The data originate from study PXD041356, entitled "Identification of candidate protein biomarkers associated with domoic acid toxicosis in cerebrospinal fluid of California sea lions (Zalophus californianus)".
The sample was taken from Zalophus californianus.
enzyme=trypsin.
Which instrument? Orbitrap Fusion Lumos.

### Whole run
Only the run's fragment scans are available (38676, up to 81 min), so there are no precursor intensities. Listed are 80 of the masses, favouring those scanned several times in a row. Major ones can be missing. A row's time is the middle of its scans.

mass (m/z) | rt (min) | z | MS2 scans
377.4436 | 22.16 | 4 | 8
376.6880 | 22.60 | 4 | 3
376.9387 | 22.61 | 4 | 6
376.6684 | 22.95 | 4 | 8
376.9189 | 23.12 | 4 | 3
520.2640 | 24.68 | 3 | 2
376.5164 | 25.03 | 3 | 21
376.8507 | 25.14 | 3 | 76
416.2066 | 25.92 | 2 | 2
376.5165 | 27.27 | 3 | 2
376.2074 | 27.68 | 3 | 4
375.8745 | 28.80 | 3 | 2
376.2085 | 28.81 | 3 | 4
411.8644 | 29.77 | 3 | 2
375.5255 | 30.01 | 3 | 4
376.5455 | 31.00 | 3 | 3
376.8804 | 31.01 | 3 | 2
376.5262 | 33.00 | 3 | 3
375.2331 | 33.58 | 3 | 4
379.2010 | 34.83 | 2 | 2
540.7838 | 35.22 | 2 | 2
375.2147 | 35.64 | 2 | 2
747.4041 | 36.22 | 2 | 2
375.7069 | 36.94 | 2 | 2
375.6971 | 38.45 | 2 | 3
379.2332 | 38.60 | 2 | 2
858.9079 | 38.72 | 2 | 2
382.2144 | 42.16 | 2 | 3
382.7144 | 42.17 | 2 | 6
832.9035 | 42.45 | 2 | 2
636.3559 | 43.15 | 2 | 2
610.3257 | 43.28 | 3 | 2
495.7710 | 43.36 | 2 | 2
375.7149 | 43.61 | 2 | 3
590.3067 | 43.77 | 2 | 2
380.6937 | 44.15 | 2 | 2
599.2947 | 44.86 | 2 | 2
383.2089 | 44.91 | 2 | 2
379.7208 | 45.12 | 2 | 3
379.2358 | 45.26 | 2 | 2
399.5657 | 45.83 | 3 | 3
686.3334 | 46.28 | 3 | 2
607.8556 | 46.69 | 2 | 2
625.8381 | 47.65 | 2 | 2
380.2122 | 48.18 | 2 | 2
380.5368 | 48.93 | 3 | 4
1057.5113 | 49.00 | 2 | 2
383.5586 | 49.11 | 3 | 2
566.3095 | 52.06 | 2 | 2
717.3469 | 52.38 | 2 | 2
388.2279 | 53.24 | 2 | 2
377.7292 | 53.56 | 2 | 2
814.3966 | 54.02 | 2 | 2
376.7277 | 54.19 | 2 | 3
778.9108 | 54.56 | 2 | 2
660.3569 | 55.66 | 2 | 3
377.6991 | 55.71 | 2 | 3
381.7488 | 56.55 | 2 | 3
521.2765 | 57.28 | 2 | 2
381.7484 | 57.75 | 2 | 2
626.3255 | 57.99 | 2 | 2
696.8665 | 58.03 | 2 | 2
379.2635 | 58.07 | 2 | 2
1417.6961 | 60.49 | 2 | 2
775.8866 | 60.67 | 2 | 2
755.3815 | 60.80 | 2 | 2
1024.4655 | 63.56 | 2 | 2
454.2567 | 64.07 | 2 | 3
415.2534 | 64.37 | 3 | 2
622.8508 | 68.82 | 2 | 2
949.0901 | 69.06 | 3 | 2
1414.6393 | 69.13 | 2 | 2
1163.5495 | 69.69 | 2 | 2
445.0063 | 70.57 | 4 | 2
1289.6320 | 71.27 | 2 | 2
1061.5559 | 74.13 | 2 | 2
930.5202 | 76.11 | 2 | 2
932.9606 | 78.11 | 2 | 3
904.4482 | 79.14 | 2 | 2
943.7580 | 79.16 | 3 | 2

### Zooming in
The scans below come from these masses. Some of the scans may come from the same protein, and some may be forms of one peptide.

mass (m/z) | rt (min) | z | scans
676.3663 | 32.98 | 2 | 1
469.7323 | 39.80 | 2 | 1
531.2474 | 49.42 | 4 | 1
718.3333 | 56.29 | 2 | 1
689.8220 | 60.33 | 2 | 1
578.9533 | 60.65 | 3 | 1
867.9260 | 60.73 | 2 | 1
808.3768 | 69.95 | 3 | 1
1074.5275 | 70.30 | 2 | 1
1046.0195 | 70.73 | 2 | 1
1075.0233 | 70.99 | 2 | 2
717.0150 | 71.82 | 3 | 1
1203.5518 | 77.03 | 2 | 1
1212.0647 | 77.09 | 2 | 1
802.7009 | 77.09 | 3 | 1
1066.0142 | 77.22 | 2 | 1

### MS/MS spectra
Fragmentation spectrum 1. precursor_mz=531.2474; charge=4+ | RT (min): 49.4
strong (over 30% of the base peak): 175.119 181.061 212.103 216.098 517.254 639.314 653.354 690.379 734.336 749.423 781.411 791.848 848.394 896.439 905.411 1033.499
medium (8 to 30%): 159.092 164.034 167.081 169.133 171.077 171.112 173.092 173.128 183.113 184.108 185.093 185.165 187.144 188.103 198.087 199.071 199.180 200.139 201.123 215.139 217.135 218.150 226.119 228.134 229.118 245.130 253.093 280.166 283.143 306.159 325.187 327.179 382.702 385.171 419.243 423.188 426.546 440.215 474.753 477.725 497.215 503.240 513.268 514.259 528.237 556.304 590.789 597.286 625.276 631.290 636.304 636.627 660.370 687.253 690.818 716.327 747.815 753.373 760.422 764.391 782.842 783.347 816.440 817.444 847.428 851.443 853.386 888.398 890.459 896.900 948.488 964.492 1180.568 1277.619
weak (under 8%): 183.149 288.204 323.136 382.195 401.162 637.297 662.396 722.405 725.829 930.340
First choice: no peptide assigned

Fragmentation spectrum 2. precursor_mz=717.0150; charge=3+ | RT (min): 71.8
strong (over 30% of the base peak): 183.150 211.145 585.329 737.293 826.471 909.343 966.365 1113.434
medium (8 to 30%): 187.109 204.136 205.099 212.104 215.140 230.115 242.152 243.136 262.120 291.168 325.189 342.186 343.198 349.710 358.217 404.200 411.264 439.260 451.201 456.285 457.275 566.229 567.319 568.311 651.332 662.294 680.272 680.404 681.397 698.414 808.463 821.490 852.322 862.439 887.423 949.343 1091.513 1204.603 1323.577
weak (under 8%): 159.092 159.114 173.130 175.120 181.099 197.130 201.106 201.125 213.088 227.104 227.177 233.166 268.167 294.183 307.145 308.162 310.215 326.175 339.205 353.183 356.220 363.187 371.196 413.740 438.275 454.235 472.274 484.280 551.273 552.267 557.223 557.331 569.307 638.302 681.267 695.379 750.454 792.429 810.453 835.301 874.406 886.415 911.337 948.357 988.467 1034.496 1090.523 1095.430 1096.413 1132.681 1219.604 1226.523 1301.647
First choice: QTLLELQPLFGGN(deam)GNDC(cam)SGK - confident, 99%
From: Serotransferrin (LOC113916747, A0A6J2CBT6)
Peak labels:
* 204.136 = y2
* 291.168 = y3
* 451.201 = y4
* 566.229 = y5
* 680.272 = y6
* 737.293 = y7
* 852.322 = y8
* 909.343 = y9
* 966.365 = y10
* 1113.434 = y11
* 557.223 = y11^2
* 1226.523 = y12
* 1323.577 = y13
* 662.294 = y13^2
* 230.115 = b2
* 343.198 = b3
* 456.285 = b4
* 585.329 = b5
* 698.414 = b6
* 826.471 = b7
* 187.109 = y2-17
* 835.301 = y8-17
* 948.357 = y10-18
* 949.343 = y10-17
* 1095.430 = y11-18
* 1096.413 = y11-17
* 212.104 = b2-18
* 213.088 = b2-17
* 325.189 = b3-18
* 326.175 = b3-17
* 438.275 = b4-18
* 439.260 = b4-17
* 567.319 = b5-18
* 680.404 = b6-18
* 808.463 = b7-18
* 557.331 = a5
* 183.150 = int(PL-28)
* 197.130 = int(TL-18)
* 205.099 = int(FG)
* 211.145 = int(PL)
* 215.140 = int(TL)
* 227.177 = int(LL)
* 242.152 = int(LQ)
* 243.136 = int(LE)
* 262.120 = int(FGG)
* 339.205 = int(LQP)
* 353.183 = int(ELQ-18)
* 356.220 = int(LLE)
* 358.217 = int(PLF)
* 371.196 = int(ELQ)
* 484.280 = int(LELQ)

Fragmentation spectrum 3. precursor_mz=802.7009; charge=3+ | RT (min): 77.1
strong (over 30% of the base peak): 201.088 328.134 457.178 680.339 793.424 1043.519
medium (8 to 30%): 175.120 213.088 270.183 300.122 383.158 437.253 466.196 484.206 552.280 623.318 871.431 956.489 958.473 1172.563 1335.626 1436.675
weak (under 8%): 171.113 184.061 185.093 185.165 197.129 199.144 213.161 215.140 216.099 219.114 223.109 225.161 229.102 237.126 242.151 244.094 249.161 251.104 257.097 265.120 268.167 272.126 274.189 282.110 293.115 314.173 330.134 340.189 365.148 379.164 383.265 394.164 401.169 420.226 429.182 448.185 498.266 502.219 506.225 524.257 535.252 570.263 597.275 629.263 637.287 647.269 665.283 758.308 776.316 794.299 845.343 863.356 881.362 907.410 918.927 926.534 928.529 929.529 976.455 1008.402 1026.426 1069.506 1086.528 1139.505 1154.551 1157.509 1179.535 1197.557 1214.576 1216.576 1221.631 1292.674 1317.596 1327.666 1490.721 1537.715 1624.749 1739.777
First choice: C(pyrocam)LAELPDSTTYESYLGADYVR - likely, 75%
From: Serotransferrin (LOC113916747, A0A6J2CBT6), if the peptide is right
Peak labels:
* 175.120 = y1
* 274.189 = y2
* 437.253 = y3
* 552.280 = y4
* 623.318 = y5
* 680.339 = y6
* 793.424 = y7
* 956.489 = y8
* 1043.519 = y9
* 1172.563 = y10
* 1335.626 = y11
* 1436.675 = y12
* 1537.715 = y13
* 1624.749 = y14
* 1739.777 = y15
* 918.927 = y16^2
* 257.097 = b2
* 328.134 = b3
* 457.178 = b4
* 570.263 = b5
* 420.226 = y3-17
* 535.252 = y4-17
* 1154.551 = y10-18
* 229.102 = a2
* 429.182 = a4
* 171.113 = int(LG)
* 185.093 = int(PD-28)
* 201.088 = int(AE)
* 213.088 = int(PD)
* 223.109 = int(SY-28)
* 237.126 = int(TY-28)
* 242.151 = int(LGA)
* 244.094 = int(GAD)
* 251.104 = int(SY)
* 265.120 = int(TY)
* 282.110 = int(PDS-18)
* 293.115 = int(YE)
* 300.122 = int(PDS)
* 314.173 = int(LAE)
* 340.189 = int(ELP)
* 394.164 = int(TYE)
* 401.169 = int(PDST)
* 502.219 = int(PDSTT)
* 665.283 = int(PDSTTY)

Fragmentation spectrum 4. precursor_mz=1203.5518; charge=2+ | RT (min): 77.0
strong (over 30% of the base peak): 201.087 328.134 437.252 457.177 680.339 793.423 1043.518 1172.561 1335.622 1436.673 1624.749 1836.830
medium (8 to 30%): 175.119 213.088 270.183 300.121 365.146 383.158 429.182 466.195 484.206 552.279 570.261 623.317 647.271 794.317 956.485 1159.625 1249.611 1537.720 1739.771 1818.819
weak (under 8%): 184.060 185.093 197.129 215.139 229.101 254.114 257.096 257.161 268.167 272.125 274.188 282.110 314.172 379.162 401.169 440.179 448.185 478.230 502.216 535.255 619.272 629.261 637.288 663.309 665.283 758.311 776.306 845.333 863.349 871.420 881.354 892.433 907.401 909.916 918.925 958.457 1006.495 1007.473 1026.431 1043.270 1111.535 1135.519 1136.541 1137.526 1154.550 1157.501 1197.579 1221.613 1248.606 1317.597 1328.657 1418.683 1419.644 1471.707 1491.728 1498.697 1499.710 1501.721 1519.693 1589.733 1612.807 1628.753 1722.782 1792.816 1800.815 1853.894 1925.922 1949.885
First choice: C(pyrocam)LAELPDSTTYESYLGADYVR - likely, 75%
From: Serotransferrin (LOC113916747, A0A6J2CBT6), if the peptide is right
Peak labels:
* 175.119 = y1
* 274.188 = y2
* 437.252 = y3
* 552.279 = y4
* 623.317 = y5
* 680.339 = y6
* 793.423 = y7
* 956.485 = y8
* 1043.518 = y9
* 1172.561 = y10
* 1335.622 = y11
* 1436.673 = y12
* 1537.720 = y13
* 1624.749 = y14
* 1739.771 = y15
* 1836.830 = y16
* 918.925 = y16^2
* 257.096 = b2
* 328.134 = b3
* 457.177 = b4
* 570.261 = b5
* 257.161 = y2-17
* 535.255 = y4-17
* 663.309 = y6-17
* 1154.550 = y10-18
* 1419.644 = y12-17
* 1818.819 = y16-18
* 909.916 = y16-18^2
* 229.101 = a2
* 429.182 = a4
* 185.093 = int(PD-28)
* 201.087 = int(AE)
* 213.088 = int(PD)
* 282.110 = int(PDS-18)
* 300.121 = int(PDS)
* 314.172 = int(LAE)
* 401.169 = int(PDST)
* 502.216 = int(PDSTT)
* 665.283 = int(PDSTTY)

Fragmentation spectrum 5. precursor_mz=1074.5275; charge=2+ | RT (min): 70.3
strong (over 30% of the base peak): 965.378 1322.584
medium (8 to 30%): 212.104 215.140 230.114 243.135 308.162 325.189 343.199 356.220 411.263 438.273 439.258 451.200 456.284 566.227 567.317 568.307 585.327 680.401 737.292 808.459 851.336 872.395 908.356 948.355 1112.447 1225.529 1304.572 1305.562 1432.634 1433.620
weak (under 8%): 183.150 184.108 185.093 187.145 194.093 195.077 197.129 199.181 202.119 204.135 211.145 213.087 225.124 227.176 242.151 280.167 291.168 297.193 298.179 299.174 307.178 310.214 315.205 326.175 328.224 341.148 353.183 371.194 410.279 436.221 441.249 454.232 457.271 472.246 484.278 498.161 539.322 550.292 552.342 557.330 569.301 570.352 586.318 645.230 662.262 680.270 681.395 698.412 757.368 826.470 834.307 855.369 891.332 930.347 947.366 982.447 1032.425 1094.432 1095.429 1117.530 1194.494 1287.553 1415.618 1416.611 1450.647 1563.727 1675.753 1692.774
Against scan 2, this peptide measures about 0.98 Da lighter. Shared peaks include scan 2's b6, b7, y2, y3, y4, y5, y6 and y7. Moved by the same mass: that scan's y8 to 851.336, y9 to 908.356, y10 to 965.378, y11 to 1112.447, y12 to 1225.529.
First choice: QTLLELQPLFGGNGNDC(cam)SGK - confident, 99%
From: Serotransferrin (LOC113916747, A0A6J2CBT6)
Peak labels:
* 204.135 = y2
* 291.168 = y3
* 451.200 = y4
* 566.227 = y5
* 680.270 = y6
* 737.292 = y7
* 851.336 = y8
* 908.356 = y9
* 965.378 = y10
* 1112.447 = y11
* 1225.529 = y12
* 1322.584 = y13
* 1450.647 = y14
* 1563.727 = y15
* 1692.774 = y16
* 230.114 = b2
* 343.199 = b3
* 456.284 = b4
* 585.327 = b5
* 698.412 = b6
* 826.470 = b7
* 662.262 = y6-18
* 834.307 = y8-17
* 891.332 = y9-17
* 947.366 = y10-18
* 948.355 = y10-17
* 1094.432 = y11-18
* 1095.429 = y11-17
* 1304.572 = y13-18
* 1305.562 = y13-17
* 1432.634 = y14-18
* 1433.620 = y14-17
* 1675.753 = y16-17
* 212.104 = b2-18
* 213.087 = b2-17
* 325.189 = b3-18
* 326.175 = b3-17
* 438.273 = b4-18
* 439.258 = b4-17
* 567.317 = b5-18
* 680.401 = b6-18
* 808.459 = b7-18
* 202.119 = a2
* 315.205 = a3
* 557.330 = a5
* 183.150 = int(PL-28)
* 187.145 = int(TL-28)
* 197.129 = int(TL-18)
* 199.181 = int(LL-28)
* 211.145 = int(PL)
* 215.140 = int(TL)
* 225.124 = int(LE-18)
* 227.176 = int(LL)
* 242.151 = int(LQ)
* 243.135 = int(LE)
* 310.214 = int(TLL-18)
* 328.224 = int(TLL)
* 353.183 = int(ELQ-18)
* 356.220 = int(LLE)
* 371.194 = int(ELQ)
* 457.271 = int(TLLE)
* 484.278 = int(LELQ)

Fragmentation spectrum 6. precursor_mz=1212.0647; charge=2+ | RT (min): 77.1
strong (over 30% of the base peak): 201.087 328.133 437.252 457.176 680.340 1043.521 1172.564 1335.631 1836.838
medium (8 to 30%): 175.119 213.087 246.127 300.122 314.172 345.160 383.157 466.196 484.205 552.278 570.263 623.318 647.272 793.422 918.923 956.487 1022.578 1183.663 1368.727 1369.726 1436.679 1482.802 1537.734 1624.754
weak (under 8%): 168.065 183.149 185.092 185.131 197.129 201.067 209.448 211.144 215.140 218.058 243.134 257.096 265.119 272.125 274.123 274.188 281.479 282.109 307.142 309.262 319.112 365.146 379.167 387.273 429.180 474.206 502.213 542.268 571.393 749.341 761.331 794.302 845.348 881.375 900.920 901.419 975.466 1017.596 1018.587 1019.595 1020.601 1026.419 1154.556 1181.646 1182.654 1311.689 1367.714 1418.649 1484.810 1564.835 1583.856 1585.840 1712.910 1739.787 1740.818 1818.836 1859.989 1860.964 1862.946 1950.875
First choice: C(cam)LAELPDSTTYESYLGADYVR - confident, 99%
From: Serotransferrin (LOC113916747, A0A6J2CBT6)
Peak labels:
* 175.119 = y1
* 274.188 = y2
* 437.252 = y3
* 552.278 = y4
* 623.318 = y5
* 680.340 = y6
* 793.422 = y7
* 956.487 = y8
* 1043.521 = y9
* 1172.564 = y10
* 1335.631 = y11
* 1436.679 = y12
* 1537.734 = y13
* 1624.754 = y14
* 1739.787 = y15
* 1836.838 = y16
* 918.923 = y16^2
* 975.466 = y17^2
* 274.123 = b2
* 345.160 = b3
* 474.206 = b4
* 1154.556 = y10-18
* 1818.836 = y16-18
* 246.127 = a2
* 183.149 = int(LP-28)
* 185.092 = int(PD-28)
* 185.131 = int(LA)
* 201.087 = int(AE)
* 211.144 = int(LP)
* 213.087 = int(PD)
* 215.140 = int(EL-28)
* 243.134 = int(EL)
* 265.119 = int(TY)
* 282.109 = int(PDS-18)
* 300.122 = int(PDS)
* 314.172 = int(LAE)

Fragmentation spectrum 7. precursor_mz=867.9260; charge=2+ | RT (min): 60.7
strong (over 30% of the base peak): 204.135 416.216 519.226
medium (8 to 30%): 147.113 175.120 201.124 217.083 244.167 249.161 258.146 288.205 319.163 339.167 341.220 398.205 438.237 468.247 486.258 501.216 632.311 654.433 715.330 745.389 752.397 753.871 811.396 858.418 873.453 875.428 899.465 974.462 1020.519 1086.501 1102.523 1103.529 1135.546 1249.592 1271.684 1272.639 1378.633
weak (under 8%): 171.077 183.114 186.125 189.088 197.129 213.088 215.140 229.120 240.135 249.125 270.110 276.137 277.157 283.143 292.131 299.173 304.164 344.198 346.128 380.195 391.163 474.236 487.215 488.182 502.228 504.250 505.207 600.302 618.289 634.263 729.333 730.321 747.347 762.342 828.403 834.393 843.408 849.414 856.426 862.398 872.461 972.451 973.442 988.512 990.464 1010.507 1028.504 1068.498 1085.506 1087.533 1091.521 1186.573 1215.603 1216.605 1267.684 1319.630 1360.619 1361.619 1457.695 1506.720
First choice: DLKENDFQLLCPDGK - confident, 99%
From: Serotransferrin (LOC113916747, A0A6J2CBT6)
Peak labels:
* 147.113 = y1
* 204.135 = y2
* 319.163 = y3
* 416.216 = y4
* 519.226 = y5
* 632.311 = y6
* 745.389 = y7
* 873.453 = y8
* 1020.519 = y9
* 1135.546 = y10
* 1249.592 = y11
* 1378.633 = y12
* 1506.720 = y13
* 753.871 = y13^2
* 229.120 = b2
* 486.258 = b4
* 600.302 = b5
* 715.330 = b6
* 862.398 = b7
* 990.464 = b8
* 1103.529 = b9
* 1319.630 = b11
* 186.125 = y2-18
* 398.205 = y4-18
* 501.216 = y5-18
* 856.426 = y8-17
* 1360.619 = y12-18
* 1361.619 = y12-17
* 468.247 = b4-18
* 972.451 = b8-18
* 973.442 = b8-17
* 487.215 = b8-17^2
* 1086.501 = b9-17
* 201.124 = a2
* 213.088 = int(PD)
* 240.135 = int(KE-18)
* 258.146 = int(KE)
* 270.110 = int(PDG)
* 276.137 = int(FQ)
* 391.163 = int(DFQ)
* 504.250 = int(DFQL)
* 505.207 = int(NDFQ)

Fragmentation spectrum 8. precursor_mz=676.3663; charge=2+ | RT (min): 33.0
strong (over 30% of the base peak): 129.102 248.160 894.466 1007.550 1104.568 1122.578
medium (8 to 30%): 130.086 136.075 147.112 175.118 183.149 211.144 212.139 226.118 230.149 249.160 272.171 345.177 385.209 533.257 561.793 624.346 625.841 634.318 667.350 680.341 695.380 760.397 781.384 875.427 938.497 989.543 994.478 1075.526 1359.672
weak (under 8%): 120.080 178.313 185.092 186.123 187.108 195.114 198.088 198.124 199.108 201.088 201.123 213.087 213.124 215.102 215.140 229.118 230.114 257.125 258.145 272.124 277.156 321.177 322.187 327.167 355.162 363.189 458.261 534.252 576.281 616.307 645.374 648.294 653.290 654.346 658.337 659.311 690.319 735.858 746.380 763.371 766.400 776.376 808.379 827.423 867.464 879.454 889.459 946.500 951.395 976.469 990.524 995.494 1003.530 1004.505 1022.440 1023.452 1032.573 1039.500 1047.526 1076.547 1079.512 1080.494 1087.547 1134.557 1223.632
First choice: TKDLLFRDDTK - confident, 99%
From: Serotransferrin (LOC113916747, A0A6J2CBT6)
Peak labels:
* 147.112 = y1
* 248.160 = y2
* 363.189 = y3
* 634.318 = y5
* 781.384 = y6
* 894.466 = y7
* 1007.550 = y8
* 1122.578 = y9
* 561.793 = y9^2
* 625.841 = y10^2
* 230.149 = b2
* 345.177 = b3
* 458.261 = b4
* 989.543 = b8
* 1104.568 = b9
* 129.102 = y1-18
* 130.086 = y1-17
* 616.307 = y5-18
* 763.371 = y6-18
* 990.524 = y8-17
* 212.139 = b2-18
* 213.124 = b2-17
* 327.167 = b3-18
* 1087.547 = b9-17
* 201.123 = int(DL-28)
* 229.118 = int(DL)
* 120.080 = imm F

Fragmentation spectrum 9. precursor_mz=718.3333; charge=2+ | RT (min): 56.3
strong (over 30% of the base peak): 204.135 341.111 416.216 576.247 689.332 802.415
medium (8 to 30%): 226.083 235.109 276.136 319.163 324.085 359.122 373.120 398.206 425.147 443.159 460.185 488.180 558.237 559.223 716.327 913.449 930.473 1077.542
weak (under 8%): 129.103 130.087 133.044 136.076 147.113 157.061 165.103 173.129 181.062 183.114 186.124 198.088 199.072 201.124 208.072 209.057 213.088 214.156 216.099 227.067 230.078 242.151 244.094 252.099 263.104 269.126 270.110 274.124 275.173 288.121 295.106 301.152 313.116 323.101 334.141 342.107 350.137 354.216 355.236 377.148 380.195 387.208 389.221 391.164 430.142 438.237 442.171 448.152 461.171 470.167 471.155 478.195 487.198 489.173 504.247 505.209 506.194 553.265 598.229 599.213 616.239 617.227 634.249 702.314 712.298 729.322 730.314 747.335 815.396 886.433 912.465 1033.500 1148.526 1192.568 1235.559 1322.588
Against scan 7, the neutral mass is about 299.19 Da lighter. Recurring here: that scan's y1, y2, y3 and y4.
First choice: ENDFQLLC(cam)PDGK - confident, 99%
From: Serotransferrin (LOC113916747, A0A6J2CBT6)
Peak labels:
* 147.113 = y1
* 204.135 = y2
* 319.163 = y3
* 416.216 = y4
* 576.247 = y5
* 689.332 = y6
* 802.415 = y7
* 930.473 = y8
* 1077.542 = y9
* 1192.568 = y10
* 244.094 = b2
* 359.122 = b3
* 506.194 = b4
* 634.249 = b5
* 747.335 = b6
* 129.103 = y1-18
* 130.087 = y1-17
* 186.124 = y2-18
* 301.152 = y3-18
* 398.206 = y4-18
* 558.237 = y5-18
* 559.223 = y5-17
* 912.465 = y8-18
* 913.449 = y8-17
* 226.083 = b2-18
* 227.067 = b2-17
* 341.111 = b3-18
* 488.180 = b4-18
* 616.239 = b5-18
* 617.227 = b5-17
* 729.322 = b6-18
* 730.314 = b6-17
* 216.099 = a2
* 478.195 = a4
* 213.088 = int(PD)
* 214.156 = int(QL-28)
* 230.078 = int(ND)
* 235.109 = int(DF-28)
* 242.151 = int(QL)
* 263.104 = int(DF)
* 270.110 = int(PDG)
* 274.124 = int(LC(cam))
* 276.136 = int(FQ)
* 355.236 = int(QLL)
* 373.120 = int(C(cam)PD)
* 377.148 = int(NDF)
* 387.208 = int(LLC(cam))
* 389.221 = int(FQL)
* 391.164 = int(DFQ)
* 430.142 = int(C(cam)PDG)
* 504.247 = int(DFQL)
* 505.209 = int(NDFQ)
* 133.044 = imm C(cam)
Probable co-eluting peptide: LSSDFAVYDYAGK, charge 2, m/z 718.34; its peaks: b2 201.124, y3 275.173, y4 438.237, y5 553.265, y6 716.327, y7 815.396, y8 886.433, y9 1033.500, y10 1148.526, y11 1235.559, y12 1322.588

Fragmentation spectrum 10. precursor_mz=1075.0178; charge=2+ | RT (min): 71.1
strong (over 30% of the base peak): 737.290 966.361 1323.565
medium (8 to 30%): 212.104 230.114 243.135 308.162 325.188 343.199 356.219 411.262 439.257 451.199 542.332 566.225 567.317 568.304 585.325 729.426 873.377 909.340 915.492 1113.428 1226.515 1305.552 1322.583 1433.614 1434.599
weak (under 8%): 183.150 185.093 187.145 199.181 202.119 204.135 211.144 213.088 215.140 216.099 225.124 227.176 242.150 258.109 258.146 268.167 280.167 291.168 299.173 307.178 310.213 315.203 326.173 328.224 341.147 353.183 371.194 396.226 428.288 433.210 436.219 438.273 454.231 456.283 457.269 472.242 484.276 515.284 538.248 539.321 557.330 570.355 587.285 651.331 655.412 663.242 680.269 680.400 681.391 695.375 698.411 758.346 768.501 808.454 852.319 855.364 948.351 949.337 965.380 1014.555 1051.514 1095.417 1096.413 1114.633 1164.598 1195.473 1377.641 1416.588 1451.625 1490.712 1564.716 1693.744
The same neutral mass as scan 2, at another charge. Recurring here: that scan's y6, y7, y8, y9, y10, y11, y12 and y13.
First choice: QTLLELQPLFGGN(deam)GNDC(cam)SGK - confident, 99%
From: Serotransferrin (LOC113916747, A0A6J2CBT6)
Peak labels:
* 204.135 = y2
* 291.168 = y3
* 451.199 = y4
* 566.225 = y5
* 680.269 = y6
* 737.290 = y7
* 852.319 = y8
* 909.340 = y9
* 966.361 = y10
* 1113.428 = y11
* 1226.515 = y12
* 1323.565 = y13
* 1451.625 = y14
* 1564.716 = y15
* 1693.744 = y16
* 230.114 = b2
* 343.199 = b3
* 456.283 = b4
* 585.325 = b5
* 698.411 = b6
* 663.242 = y6-17
* 948.351 = y10-18
* 949.337 = y10-17
* 1095.417 = y11-18
* 1305.552 = y13-18
* 1433.614 = y14-18
* 1434.599 = y14-17
* 212.104 = b2-18
* 213.088 = b2-17
* 325.188 = b3-18
* 326.173 = b3-17
* 438.273 = b4-18
* 439.257 = b4-17
* 567.317 = b5-18
* 568.304 = b5-17
* 680.400 = b6-18
* 808.454 = b7-18
* 202.119 = a2
* 315.203 = a3
* 428.288 = a4
* 557.330 = a5
* 183.150 = int(PL-28)
* 187.145 = int(TL-28)
* 199.181 = int(LL-28)
* 211.144 = int(PL)
* 215.140 = int(TL)
* 225.124 = int(LE-18)
* 227.176 = int(LL)
* 242.150 = int(LQ)
* 243.135 = int(LE)
* 310.213 = int(TLL-18)
* 328.224 = int(TLL)
* 353.183 = int(ELQ-18)
* 356.219 = int(LLE)
* 371.194 = int(ELQ)
* 457.269 = int(TLLE)
* 484.276 = int(LELQ)
* 587.285 = int(PLFGGN(deam))

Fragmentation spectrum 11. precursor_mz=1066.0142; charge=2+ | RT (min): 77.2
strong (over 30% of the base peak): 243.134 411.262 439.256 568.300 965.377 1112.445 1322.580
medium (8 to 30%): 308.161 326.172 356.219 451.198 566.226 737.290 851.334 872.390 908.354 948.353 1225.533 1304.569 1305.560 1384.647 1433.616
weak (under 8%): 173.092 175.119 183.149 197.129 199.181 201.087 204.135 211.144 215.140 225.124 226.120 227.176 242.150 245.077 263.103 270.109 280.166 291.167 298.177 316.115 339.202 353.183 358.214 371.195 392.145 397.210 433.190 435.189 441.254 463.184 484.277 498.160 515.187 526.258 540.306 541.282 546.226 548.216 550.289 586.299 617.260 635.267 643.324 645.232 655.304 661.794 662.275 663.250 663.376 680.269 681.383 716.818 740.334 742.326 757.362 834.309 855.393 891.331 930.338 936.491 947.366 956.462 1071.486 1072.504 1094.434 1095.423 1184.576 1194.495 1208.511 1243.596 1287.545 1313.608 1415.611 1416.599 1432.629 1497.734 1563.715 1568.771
Relative to scan 5, the neutral mass is about 17.03 Da lighter. Recurring here: scan 5's y7, y8, y9, y10, y11, y12, y13 and y15. Moved by the same mass: that scan's b3 to 326.172, b4 to 439.256, b5 to 568.300, b6 to 681.383.
First choice: (pyro)-QTLLELQPLFGGNGNDC(cam)SGK - confident, 99%
From: Serotransferrin (LOC113916747, A0A6J2CBT6)
Peak labels:
* 204.135 = y2
* 291.167 = y3
* 451.198 = y4
* 566.226 = y5
* 680.269 = y6
* 737.290 = y7
* 851.334 = y8
* 908.354 = y9
* 965.377 = y10
* 1112.445 = y11
* 1225.533 = y12
* 1322.580 = y13
* 661.794 = y13^2
* 1563.715 = y15
* 326.172 = b3
* 439.256 = b4
* 568.300 = b5
* 681.383 = b6
* 433.190 = y4-18
* 548.216 = y5-18
* 834.309 = y8-17
* 891.331 = y9-17
* 947.366 = y10-18
* 948.353 = y10-17
* 1094.434 = y11-18
* 1095.423 = y11-17
* 1208.511 = y12-17
* 1304.569 = y13-18
* 1305.560 = y13-17
* 1432.629 = y14-18
* 1433.616 = y14-17
* 716.818 = y14-18^2
* 308.161 = b3-18
* 550.289 = b5-18
* 663.376 = b6-18
* 298.177 = a3
* 411.262 = a4
* 540.306 = a5
* 183.149 = int(PL-28)
* 197.129 = int(TL-18)
* 199.181 = int(LL-28)
* 211.144 = int(PL)
* 215.140 = int(TL)
* 225.124 = int(LE-18)
* 226.120 = int(QP)
* 227.176 = int(LL)
* 242.150 = int(LQ)
* 243.134 = int(LE)
* 339.202 = int(LQP)
* 353.183 = int(ELQ-18)
* 356.219 = int(LLE)
* 358.214 = int(PLF)
* 371.195 = int(ELQ)
* 484.277 = int(LELQ)
* 586.299 = int(PLFGGN)

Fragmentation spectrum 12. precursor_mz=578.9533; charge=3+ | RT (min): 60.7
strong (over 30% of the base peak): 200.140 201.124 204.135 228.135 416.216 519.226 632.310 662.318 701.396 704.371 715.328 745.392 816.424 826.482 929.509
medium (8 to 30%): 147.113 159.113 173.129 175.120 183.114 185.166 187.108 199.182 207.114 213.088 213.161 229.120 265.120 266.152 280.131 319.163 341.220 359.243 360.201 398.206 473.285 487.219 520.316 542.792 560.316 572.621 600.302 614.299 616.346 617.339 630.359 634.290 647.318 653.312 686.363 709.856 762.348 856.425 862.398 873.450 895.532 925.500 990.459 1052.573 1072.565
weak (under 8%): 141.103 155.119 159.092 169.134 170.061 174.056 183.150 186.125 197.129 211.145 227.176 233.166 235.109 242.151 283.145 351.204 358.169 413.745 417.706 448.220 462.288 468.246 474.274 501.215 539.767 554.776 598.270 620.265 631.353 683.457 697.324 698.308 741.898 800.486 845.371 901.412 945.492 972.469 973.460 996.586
The same neutral mass as scan 7, in a different charge state and at about the same time. Recurring here: that scan's y1, y2, y3, y4, y5, y6, y7 and y8.
First choice: DLKENDFQLLCPDGK - confident, 99%
From: Serotransferrin (LOC113916747, A0A6J2CBT6)
Peak labels:
* 147.113 = y1
* 204.135 = y2
* 319.163 = y3
* 416.216 = y4
* 519.226 = y5
* 632.310 = y6
* 745.392 = y7
* 873.450 = y8
* 229.120 = b2
* 600.302 = b5
* 715.328 = b6
* 358.169 = b6^2
* 862.398 = b7
* 990.459 = b8
* 186.125 = y2-18
* 187.108 = y2-17
* 398.206 = y4-18
* 501.215 = y5-18
* 614.299 = y6-18
* 856.425 = y8-17
* 468.246 = b4-18
* 697.324 = b6-18
* 698.308 = b6-17
* 845.371 = b7-17
* 487.219 = b8-17^2
* 201.124 = a2

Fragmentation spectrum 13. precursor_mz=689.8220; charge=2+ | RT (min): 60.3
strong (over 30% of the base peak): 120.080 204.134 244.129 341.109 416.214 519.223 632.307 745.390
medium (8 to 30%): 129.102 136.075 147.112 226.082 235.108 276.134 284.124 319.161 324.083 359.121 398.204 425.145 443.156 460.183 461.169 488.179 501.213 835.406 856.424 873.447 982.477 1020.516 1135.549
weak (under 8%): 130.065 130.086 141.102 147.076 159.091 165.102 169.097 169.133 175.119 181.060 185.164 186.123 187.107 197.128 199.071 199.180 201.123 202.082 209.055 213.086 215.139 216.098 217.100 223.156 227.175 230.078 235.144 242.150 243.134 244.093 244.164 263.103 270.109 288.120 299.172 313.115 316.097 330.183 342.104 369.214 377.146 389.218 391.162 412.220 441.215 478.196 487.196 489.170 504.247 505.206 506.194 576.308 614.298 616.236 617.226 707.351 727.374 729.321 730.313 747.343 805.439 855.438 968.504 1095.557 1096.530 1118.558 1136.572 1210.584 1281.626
Compared with scan 9, this peptide measures about 57.02 Da lighter. Shared peaks include scan 9's b2, b3, b4, y1, y2, y3 and y4. Shifted by that mass: scan 9's y5 to 519.223, y6 to 632.307, y7 to 745.390, y8 to 873.447, y9 to 1020.516.
First choice: ENDFQLLCPDGK - confident, 99%
From: Serotransferrin (LOC113916747, A0A6J2CBT6)
Peak labels:
* 147.112 = y1
* 204.134 = y2
* 319.161 = y3
* 416.214 = y4
* 519.223 = y5
* 632.307 = y6
* 745.390 = y7
* 873.447 = y8
* 1020.516 = y9
* 1135.549 = y10
* 244.093 = b2
* 359.121 = b3
* 506.194 = b4
* 129.102 = y1-18
* 130.086 = y1-17
* 186.123 = y2-18
* 187.107 = y2-17
* 398.204 = y4-18
* 501.213 = y5-18
* 614.298 = y6-18
* 727.374 = y7-18
* 855.438 = y8-18
* 856.424 = y8-17
* 226.082 = b2-18
* 341.109 = b3-18
* 488.179 = b4-18
* 616.236 = b5-18
* 617.226 = b5-17
* 729.321 = b6-18
* 730.313 = b6-17
* 216.098 = a2
* 478.196 = a4
* 199.180 = int(LL-28)
* 202.082 = int(ND-28)
* 213.086 = int(PD)
* 217.100 = int(LC)
* 227.175 = int(LL)
* 230.078 = int(ND)
* 235.108 = int(DF-28)
* 242.150 = int(QL)
* 263.103 = int(DF)
* 270.109 = int(PDG)
* 276.134 = int(FQ)
* 316.097 = int(CPD)
* 330.183 = int(LLC)
* 377.146 = int(NDF)
* 389.218 = int(FQL)
* 391.162 = int(DFQ)
* 504.247 = int(DFQL)
* 505.206 = int(NDFQ)
* 120.080 = imm F

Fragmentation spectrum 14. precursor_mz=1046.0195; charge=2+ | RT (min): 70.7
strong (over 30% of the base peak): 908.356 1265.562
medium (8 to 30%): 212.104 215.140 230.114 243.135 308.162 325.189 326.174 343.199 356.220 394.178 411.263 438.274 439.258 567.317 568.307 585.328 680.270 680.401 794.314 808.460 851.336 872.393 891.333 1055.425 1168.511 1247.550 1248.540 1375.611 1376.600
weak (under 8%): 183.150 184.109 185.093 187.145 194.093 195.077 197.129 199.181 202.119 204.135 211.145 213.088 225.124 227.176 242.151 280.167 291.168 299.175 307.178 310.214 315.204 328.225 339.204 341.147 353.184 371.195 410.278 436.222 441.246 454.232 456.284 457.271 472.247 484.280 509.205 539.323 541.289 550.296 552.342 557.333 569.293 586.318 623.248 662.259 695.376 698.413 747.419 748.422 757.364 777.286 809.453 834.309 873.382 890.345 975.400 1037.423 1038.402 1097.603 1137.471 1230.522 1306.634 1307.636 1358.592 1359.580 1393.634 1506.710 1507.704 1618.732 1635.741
Relative to scan 5, this peptide measures about 57.02 Da lighter. The peaks in common include that scan's b2, b3, b4, b5, b6, y2 and y3. Moved by the same mass: scan 5's y4 to 394.178, y5 to 509.205, y6 to 623.248, y7 to 680.270, y8 to 794.314.
First choice: QTLLELQPLFGGNGNDCSGK - confident, 99%
From: Serotransferrin (LOC113916747, A0A6J2CBT6)
Peak labels:
* 204.135 = y2
* 291.168 = y3
* 394.178 = y4
* 509.205 = y5
* 623.248 = y6
* 680.270 = y7
* 794.314 = y8
* 851.336 = y9
* 908.356 = y10
* 1055.425 = y11
* 1168.511 = y12
* 1265.562 = y13
* 1393.634 = y14
* 1506.710 = y15
* 1635.741 = y16
* 230.114 = b2
* 343.199 = b3
* 456.284 = b4
* 585.328 = b5
* 698.413 = b6
* 662.259 = y7-18
* 777.286 = y8-17
* 834.309 = y9-17
* 890.345 = y10-18
* 891.333 = y10-17
* 1037.423 = y11-18
* 1038.402 = y11-17
* 1247.550 = y13-18
* 1248.540 = y13-17
* 1375.611 = y14-18
* 1376.600 = y14-17
* 1618.732 = y16-17
* 212.104 = b2-18
* 213.088 = b2-17
* 325.189 = b3-18
* 326.174 = b3-17
* 438.274 = b4-18
* 439.258 = b4-17
* 567.317 = b5-18
* 568.307 = b5-17
* 680.401 = b6-18
* 808.460 = b7-18
* 202.119 = a2
* 315.204 = a3
* 557.333 = a5
* 183.150 = int(PL-28)
* 187.145 = int(TL-28)
* 197.129 = int(TL-18)
* 199.181 = int(LL-28)
* 211.145 = int(PL)
* 215.140 = int(TL)
* 225.124 = int(LE-18)
* 227.176 = int(LL)
* 242.151 = int(LQ)
* 243.135 = int(LE)
* 310.214 = int(TLL-18)
* 328.225 = int(TLL)
* 339.204 = int(LQP)
* 353.184 = int(ELQ-18)
* 356.220 = int(LLE)
* 371.195 = int(ELQ)
* 457.271 = int(TLLE)
* 484.280 = int(LELQ)
* 1507.704 = y15 13C

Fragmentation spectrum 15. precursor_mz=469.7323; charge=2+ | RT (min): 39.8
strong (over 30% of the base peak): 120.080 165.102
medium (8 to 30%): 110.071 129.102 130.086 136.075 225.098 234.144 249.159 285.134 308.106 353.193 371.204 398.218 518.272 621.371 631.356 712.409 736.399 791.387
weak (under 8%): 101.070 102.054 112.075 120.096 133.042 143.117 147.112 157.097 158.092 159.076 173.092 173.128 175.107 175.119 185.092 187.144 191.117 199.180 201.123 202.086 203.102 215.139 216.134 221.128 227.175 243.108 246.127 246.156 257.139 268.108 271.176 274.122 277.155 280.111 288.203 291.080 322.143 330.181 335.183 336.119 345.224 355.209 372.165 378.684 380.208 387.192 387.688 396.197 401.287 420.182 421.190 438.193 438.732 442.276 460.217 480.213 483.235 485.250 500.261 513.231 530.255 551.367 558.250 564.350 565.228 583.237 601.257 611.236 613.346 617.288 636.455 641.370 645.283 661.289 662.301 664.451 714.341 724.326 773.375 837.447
First choice: FC(cam)LFHSK - confident, 99%
From: Serotransferrin (LOC113916747, A0A6J2CBT6)
Peak labels:
* 147.112 = y1
* 234.144 = y2
* 371.204 = y3
* 518.272 = y4
* 631.356 = y5
* 791.387 = y6
* 396.197 = y6^2
* 308.106 = b2
* 421.190 = b3
* 129.102 = y1-18
* 130.086 = y1-17
* 216.134 = y2-18
* 353.193 = y3-18
* 500.261 = y4-18
* 613.346 = y5-18
* 773.375 = y6-18
* 387.192 = y6-18^2
* 387.688 = y6-17^2
* 280.111 = a2
* 225.098 = int(HS)
* 246.127 = int(C(cam)L-28)
* 257.139 = int(FH-28)
* 274.122 = int(C(cam)L)
* 285.134 = int(FH)
* 372.165 = int(FHS)
* 398.218 = int(LFH)
* 485.250 = int(LFHS)
* 558.250 = int(C(cam)LFH)
* 110.071 = imm H
* 120.080 = imm F
* 133.042 = imm C(cam)

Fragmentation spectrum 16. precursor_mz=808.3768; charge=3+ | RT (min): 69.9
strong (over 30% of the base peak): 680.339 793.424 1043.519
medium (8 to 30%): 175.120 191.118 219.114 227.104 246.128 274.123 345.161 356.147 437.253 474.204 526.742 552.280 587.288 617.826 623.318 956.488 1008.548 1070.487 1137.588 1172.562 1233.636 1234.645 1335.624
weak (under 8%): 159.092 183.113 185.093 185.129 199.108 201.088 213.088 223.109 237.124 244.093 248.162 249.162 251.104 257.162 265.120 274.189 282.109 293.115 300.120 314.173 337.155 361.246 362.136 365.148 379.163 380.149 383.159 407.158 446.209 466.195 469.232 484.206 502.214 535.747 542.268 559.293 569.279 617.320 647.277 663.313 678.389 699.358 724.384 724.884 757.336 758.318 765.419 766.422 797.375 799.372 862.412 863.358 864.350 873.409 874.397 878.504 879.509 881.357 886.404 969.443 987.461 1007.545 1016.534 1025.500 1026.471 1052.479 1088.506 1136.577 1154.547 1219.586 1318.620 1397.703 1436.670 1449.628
The same neutral mass as scan 6, at another charge, but 7 min earlier. Shared peaks include scan 6's y5, y6, y7, y8, y9, y10, y11 and y12.
First choice: C(cam)LAELPDSTTYESYLGADYVR - confident, 99%
From: Serotransferrin (LOC113916747, A0A6J2CBT6)
Peak labels:
* 175.120 = y1
* 274.189 = y2
* 437.253 = y3
* 552.280 = y4
* 623.318 = y5
* 680.339 = y6
* 793.424 = y7
* 956.488 = y8
* 1043.519 = y9
* 1172.562 = y10
* 1335.624 = y11
* 1436.670 = y12
* 274.123 = b2
* 345.161 = b3
* 474.204 = b4
* 587.288 = b5
* 799.372 = b7
* 886.404 = b8
* 1088.506 = b10
* 257.162 = y2-17
* 663.313 = y6-17
* 1025.500 = y9-18
* 1154.547 = y10-18
* 569.279 = b5-18
* 969.443 = b9-18
* 1070.487 = b10-18
* 1449.628 = b13-18
* 246.128 = a2
* 446.209 = a4
* 559.293 = a5
* 185.093 = int(PD-28)
* 185.129 = int(LA)
* 201.088 = int(AE)
* 213.088 = int(PD)
* 223.109 = int(SY-28)
* 237.124 = int(TY-28)
* 244.093 = int(GAD)
* 251.104 = int(SY)
* 265.120 = int(TY)
* 282.109 = int(PDS-18)
* 293.115 = int(YE)
* 300.120 = int(PDS)
* 314.173 = int(LAE)
* 362.136 = int(YES-18)
* 380.149 = int(YES)
* 407.158 = int(GADY)
* 502.214 = int(PDSTT)
Probable co-eluting peptide: AFYPEEISSMVLTK, charge 2, m/z 807.91; its peaks: b2 219.114, y2 248.162, y3 361.246, y6 678.389, y7 765.419, y8 878.504, y9 1007.545

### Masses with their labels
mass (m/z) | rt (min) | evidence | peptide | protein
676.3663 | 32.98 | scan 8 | TKDLLFRDDTK | Serotransferrin (A0A6J2CBT6)
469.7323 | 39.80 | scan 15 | FC(cam)LFHSK | Serotransferrin (A0A6J2CBT6)
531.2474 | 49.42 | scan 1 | unknown | -
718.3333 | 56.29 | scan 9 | ENDFQLLC(cam)PDGK | Serotransferrin (A0A6J2CBT6)
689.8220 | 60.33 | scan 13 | ENDFQLLCPDGK | Serotransferrin (A0A6J2CBT6)
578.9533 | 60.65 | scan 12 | DLKENDFQLLCPDGK | Serotransferrin (A0A6J2CBT6)
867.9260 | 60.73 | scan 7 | DLKENDFQLLCPDGK | Serotransferrin (A0A6J2CBT6)
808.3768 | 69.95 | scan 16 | C(cam)LAELPDSTTYESYLGADYVR | Serotransferrin (A0A6J2CBT6)
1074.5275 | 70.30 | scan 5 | QTLLELQPLFGGNGNDC(cam)SGK | Serotransferrin (A0A6J2CBT6)
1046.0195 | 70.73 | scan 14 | QTLLELQPLFGGNGNDCSGK | Serotransferrin (A0A6J2CBT6)
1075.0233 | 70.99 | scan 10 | QTLLELQPLFGGN(deam)GNDC(cam)SGK | Serotransferrin (A0A6J2CBT6)
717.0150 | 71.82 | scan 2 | QTLLELQPLFGGN(deam)GNDC(cam)SGK | Serotransferrin (A0A6J2CBT6)
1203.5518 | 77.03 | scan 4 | C(pyrocam)LAELPDSTTYESYLGADYVR (uncertain) | Serotransferrin (A0A6J2CBT6), if the peptide is right
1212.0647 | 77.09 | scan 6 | C(cam)LAELPDSTTYESYLGADYVR | Serotransferrin (A0A6J2CBT6)
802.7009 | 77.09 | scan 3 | C(pyrocam)LAELPDSTTYESYLGADYVR (uncertain) | Serotransferrin (A0A6J2CBT6), if the peptide is right
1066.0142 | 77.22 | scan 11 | (pyro)-QTLLELQPLFGGNGNDC(cam)SGK | Serotransferrin (A0A6J2CBT6)

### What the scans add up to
- Scans 2, 5, 6, 7, 8, 9, 10, 11, 12, 13, 14, 15 and 16: 6 peptides of Serotransferrin (LOC113916747, A0A6J2CBT6). These scans cover residues 583-597 and 629-687 of its 1006 residues. Scans 3 and 4 may belong here too.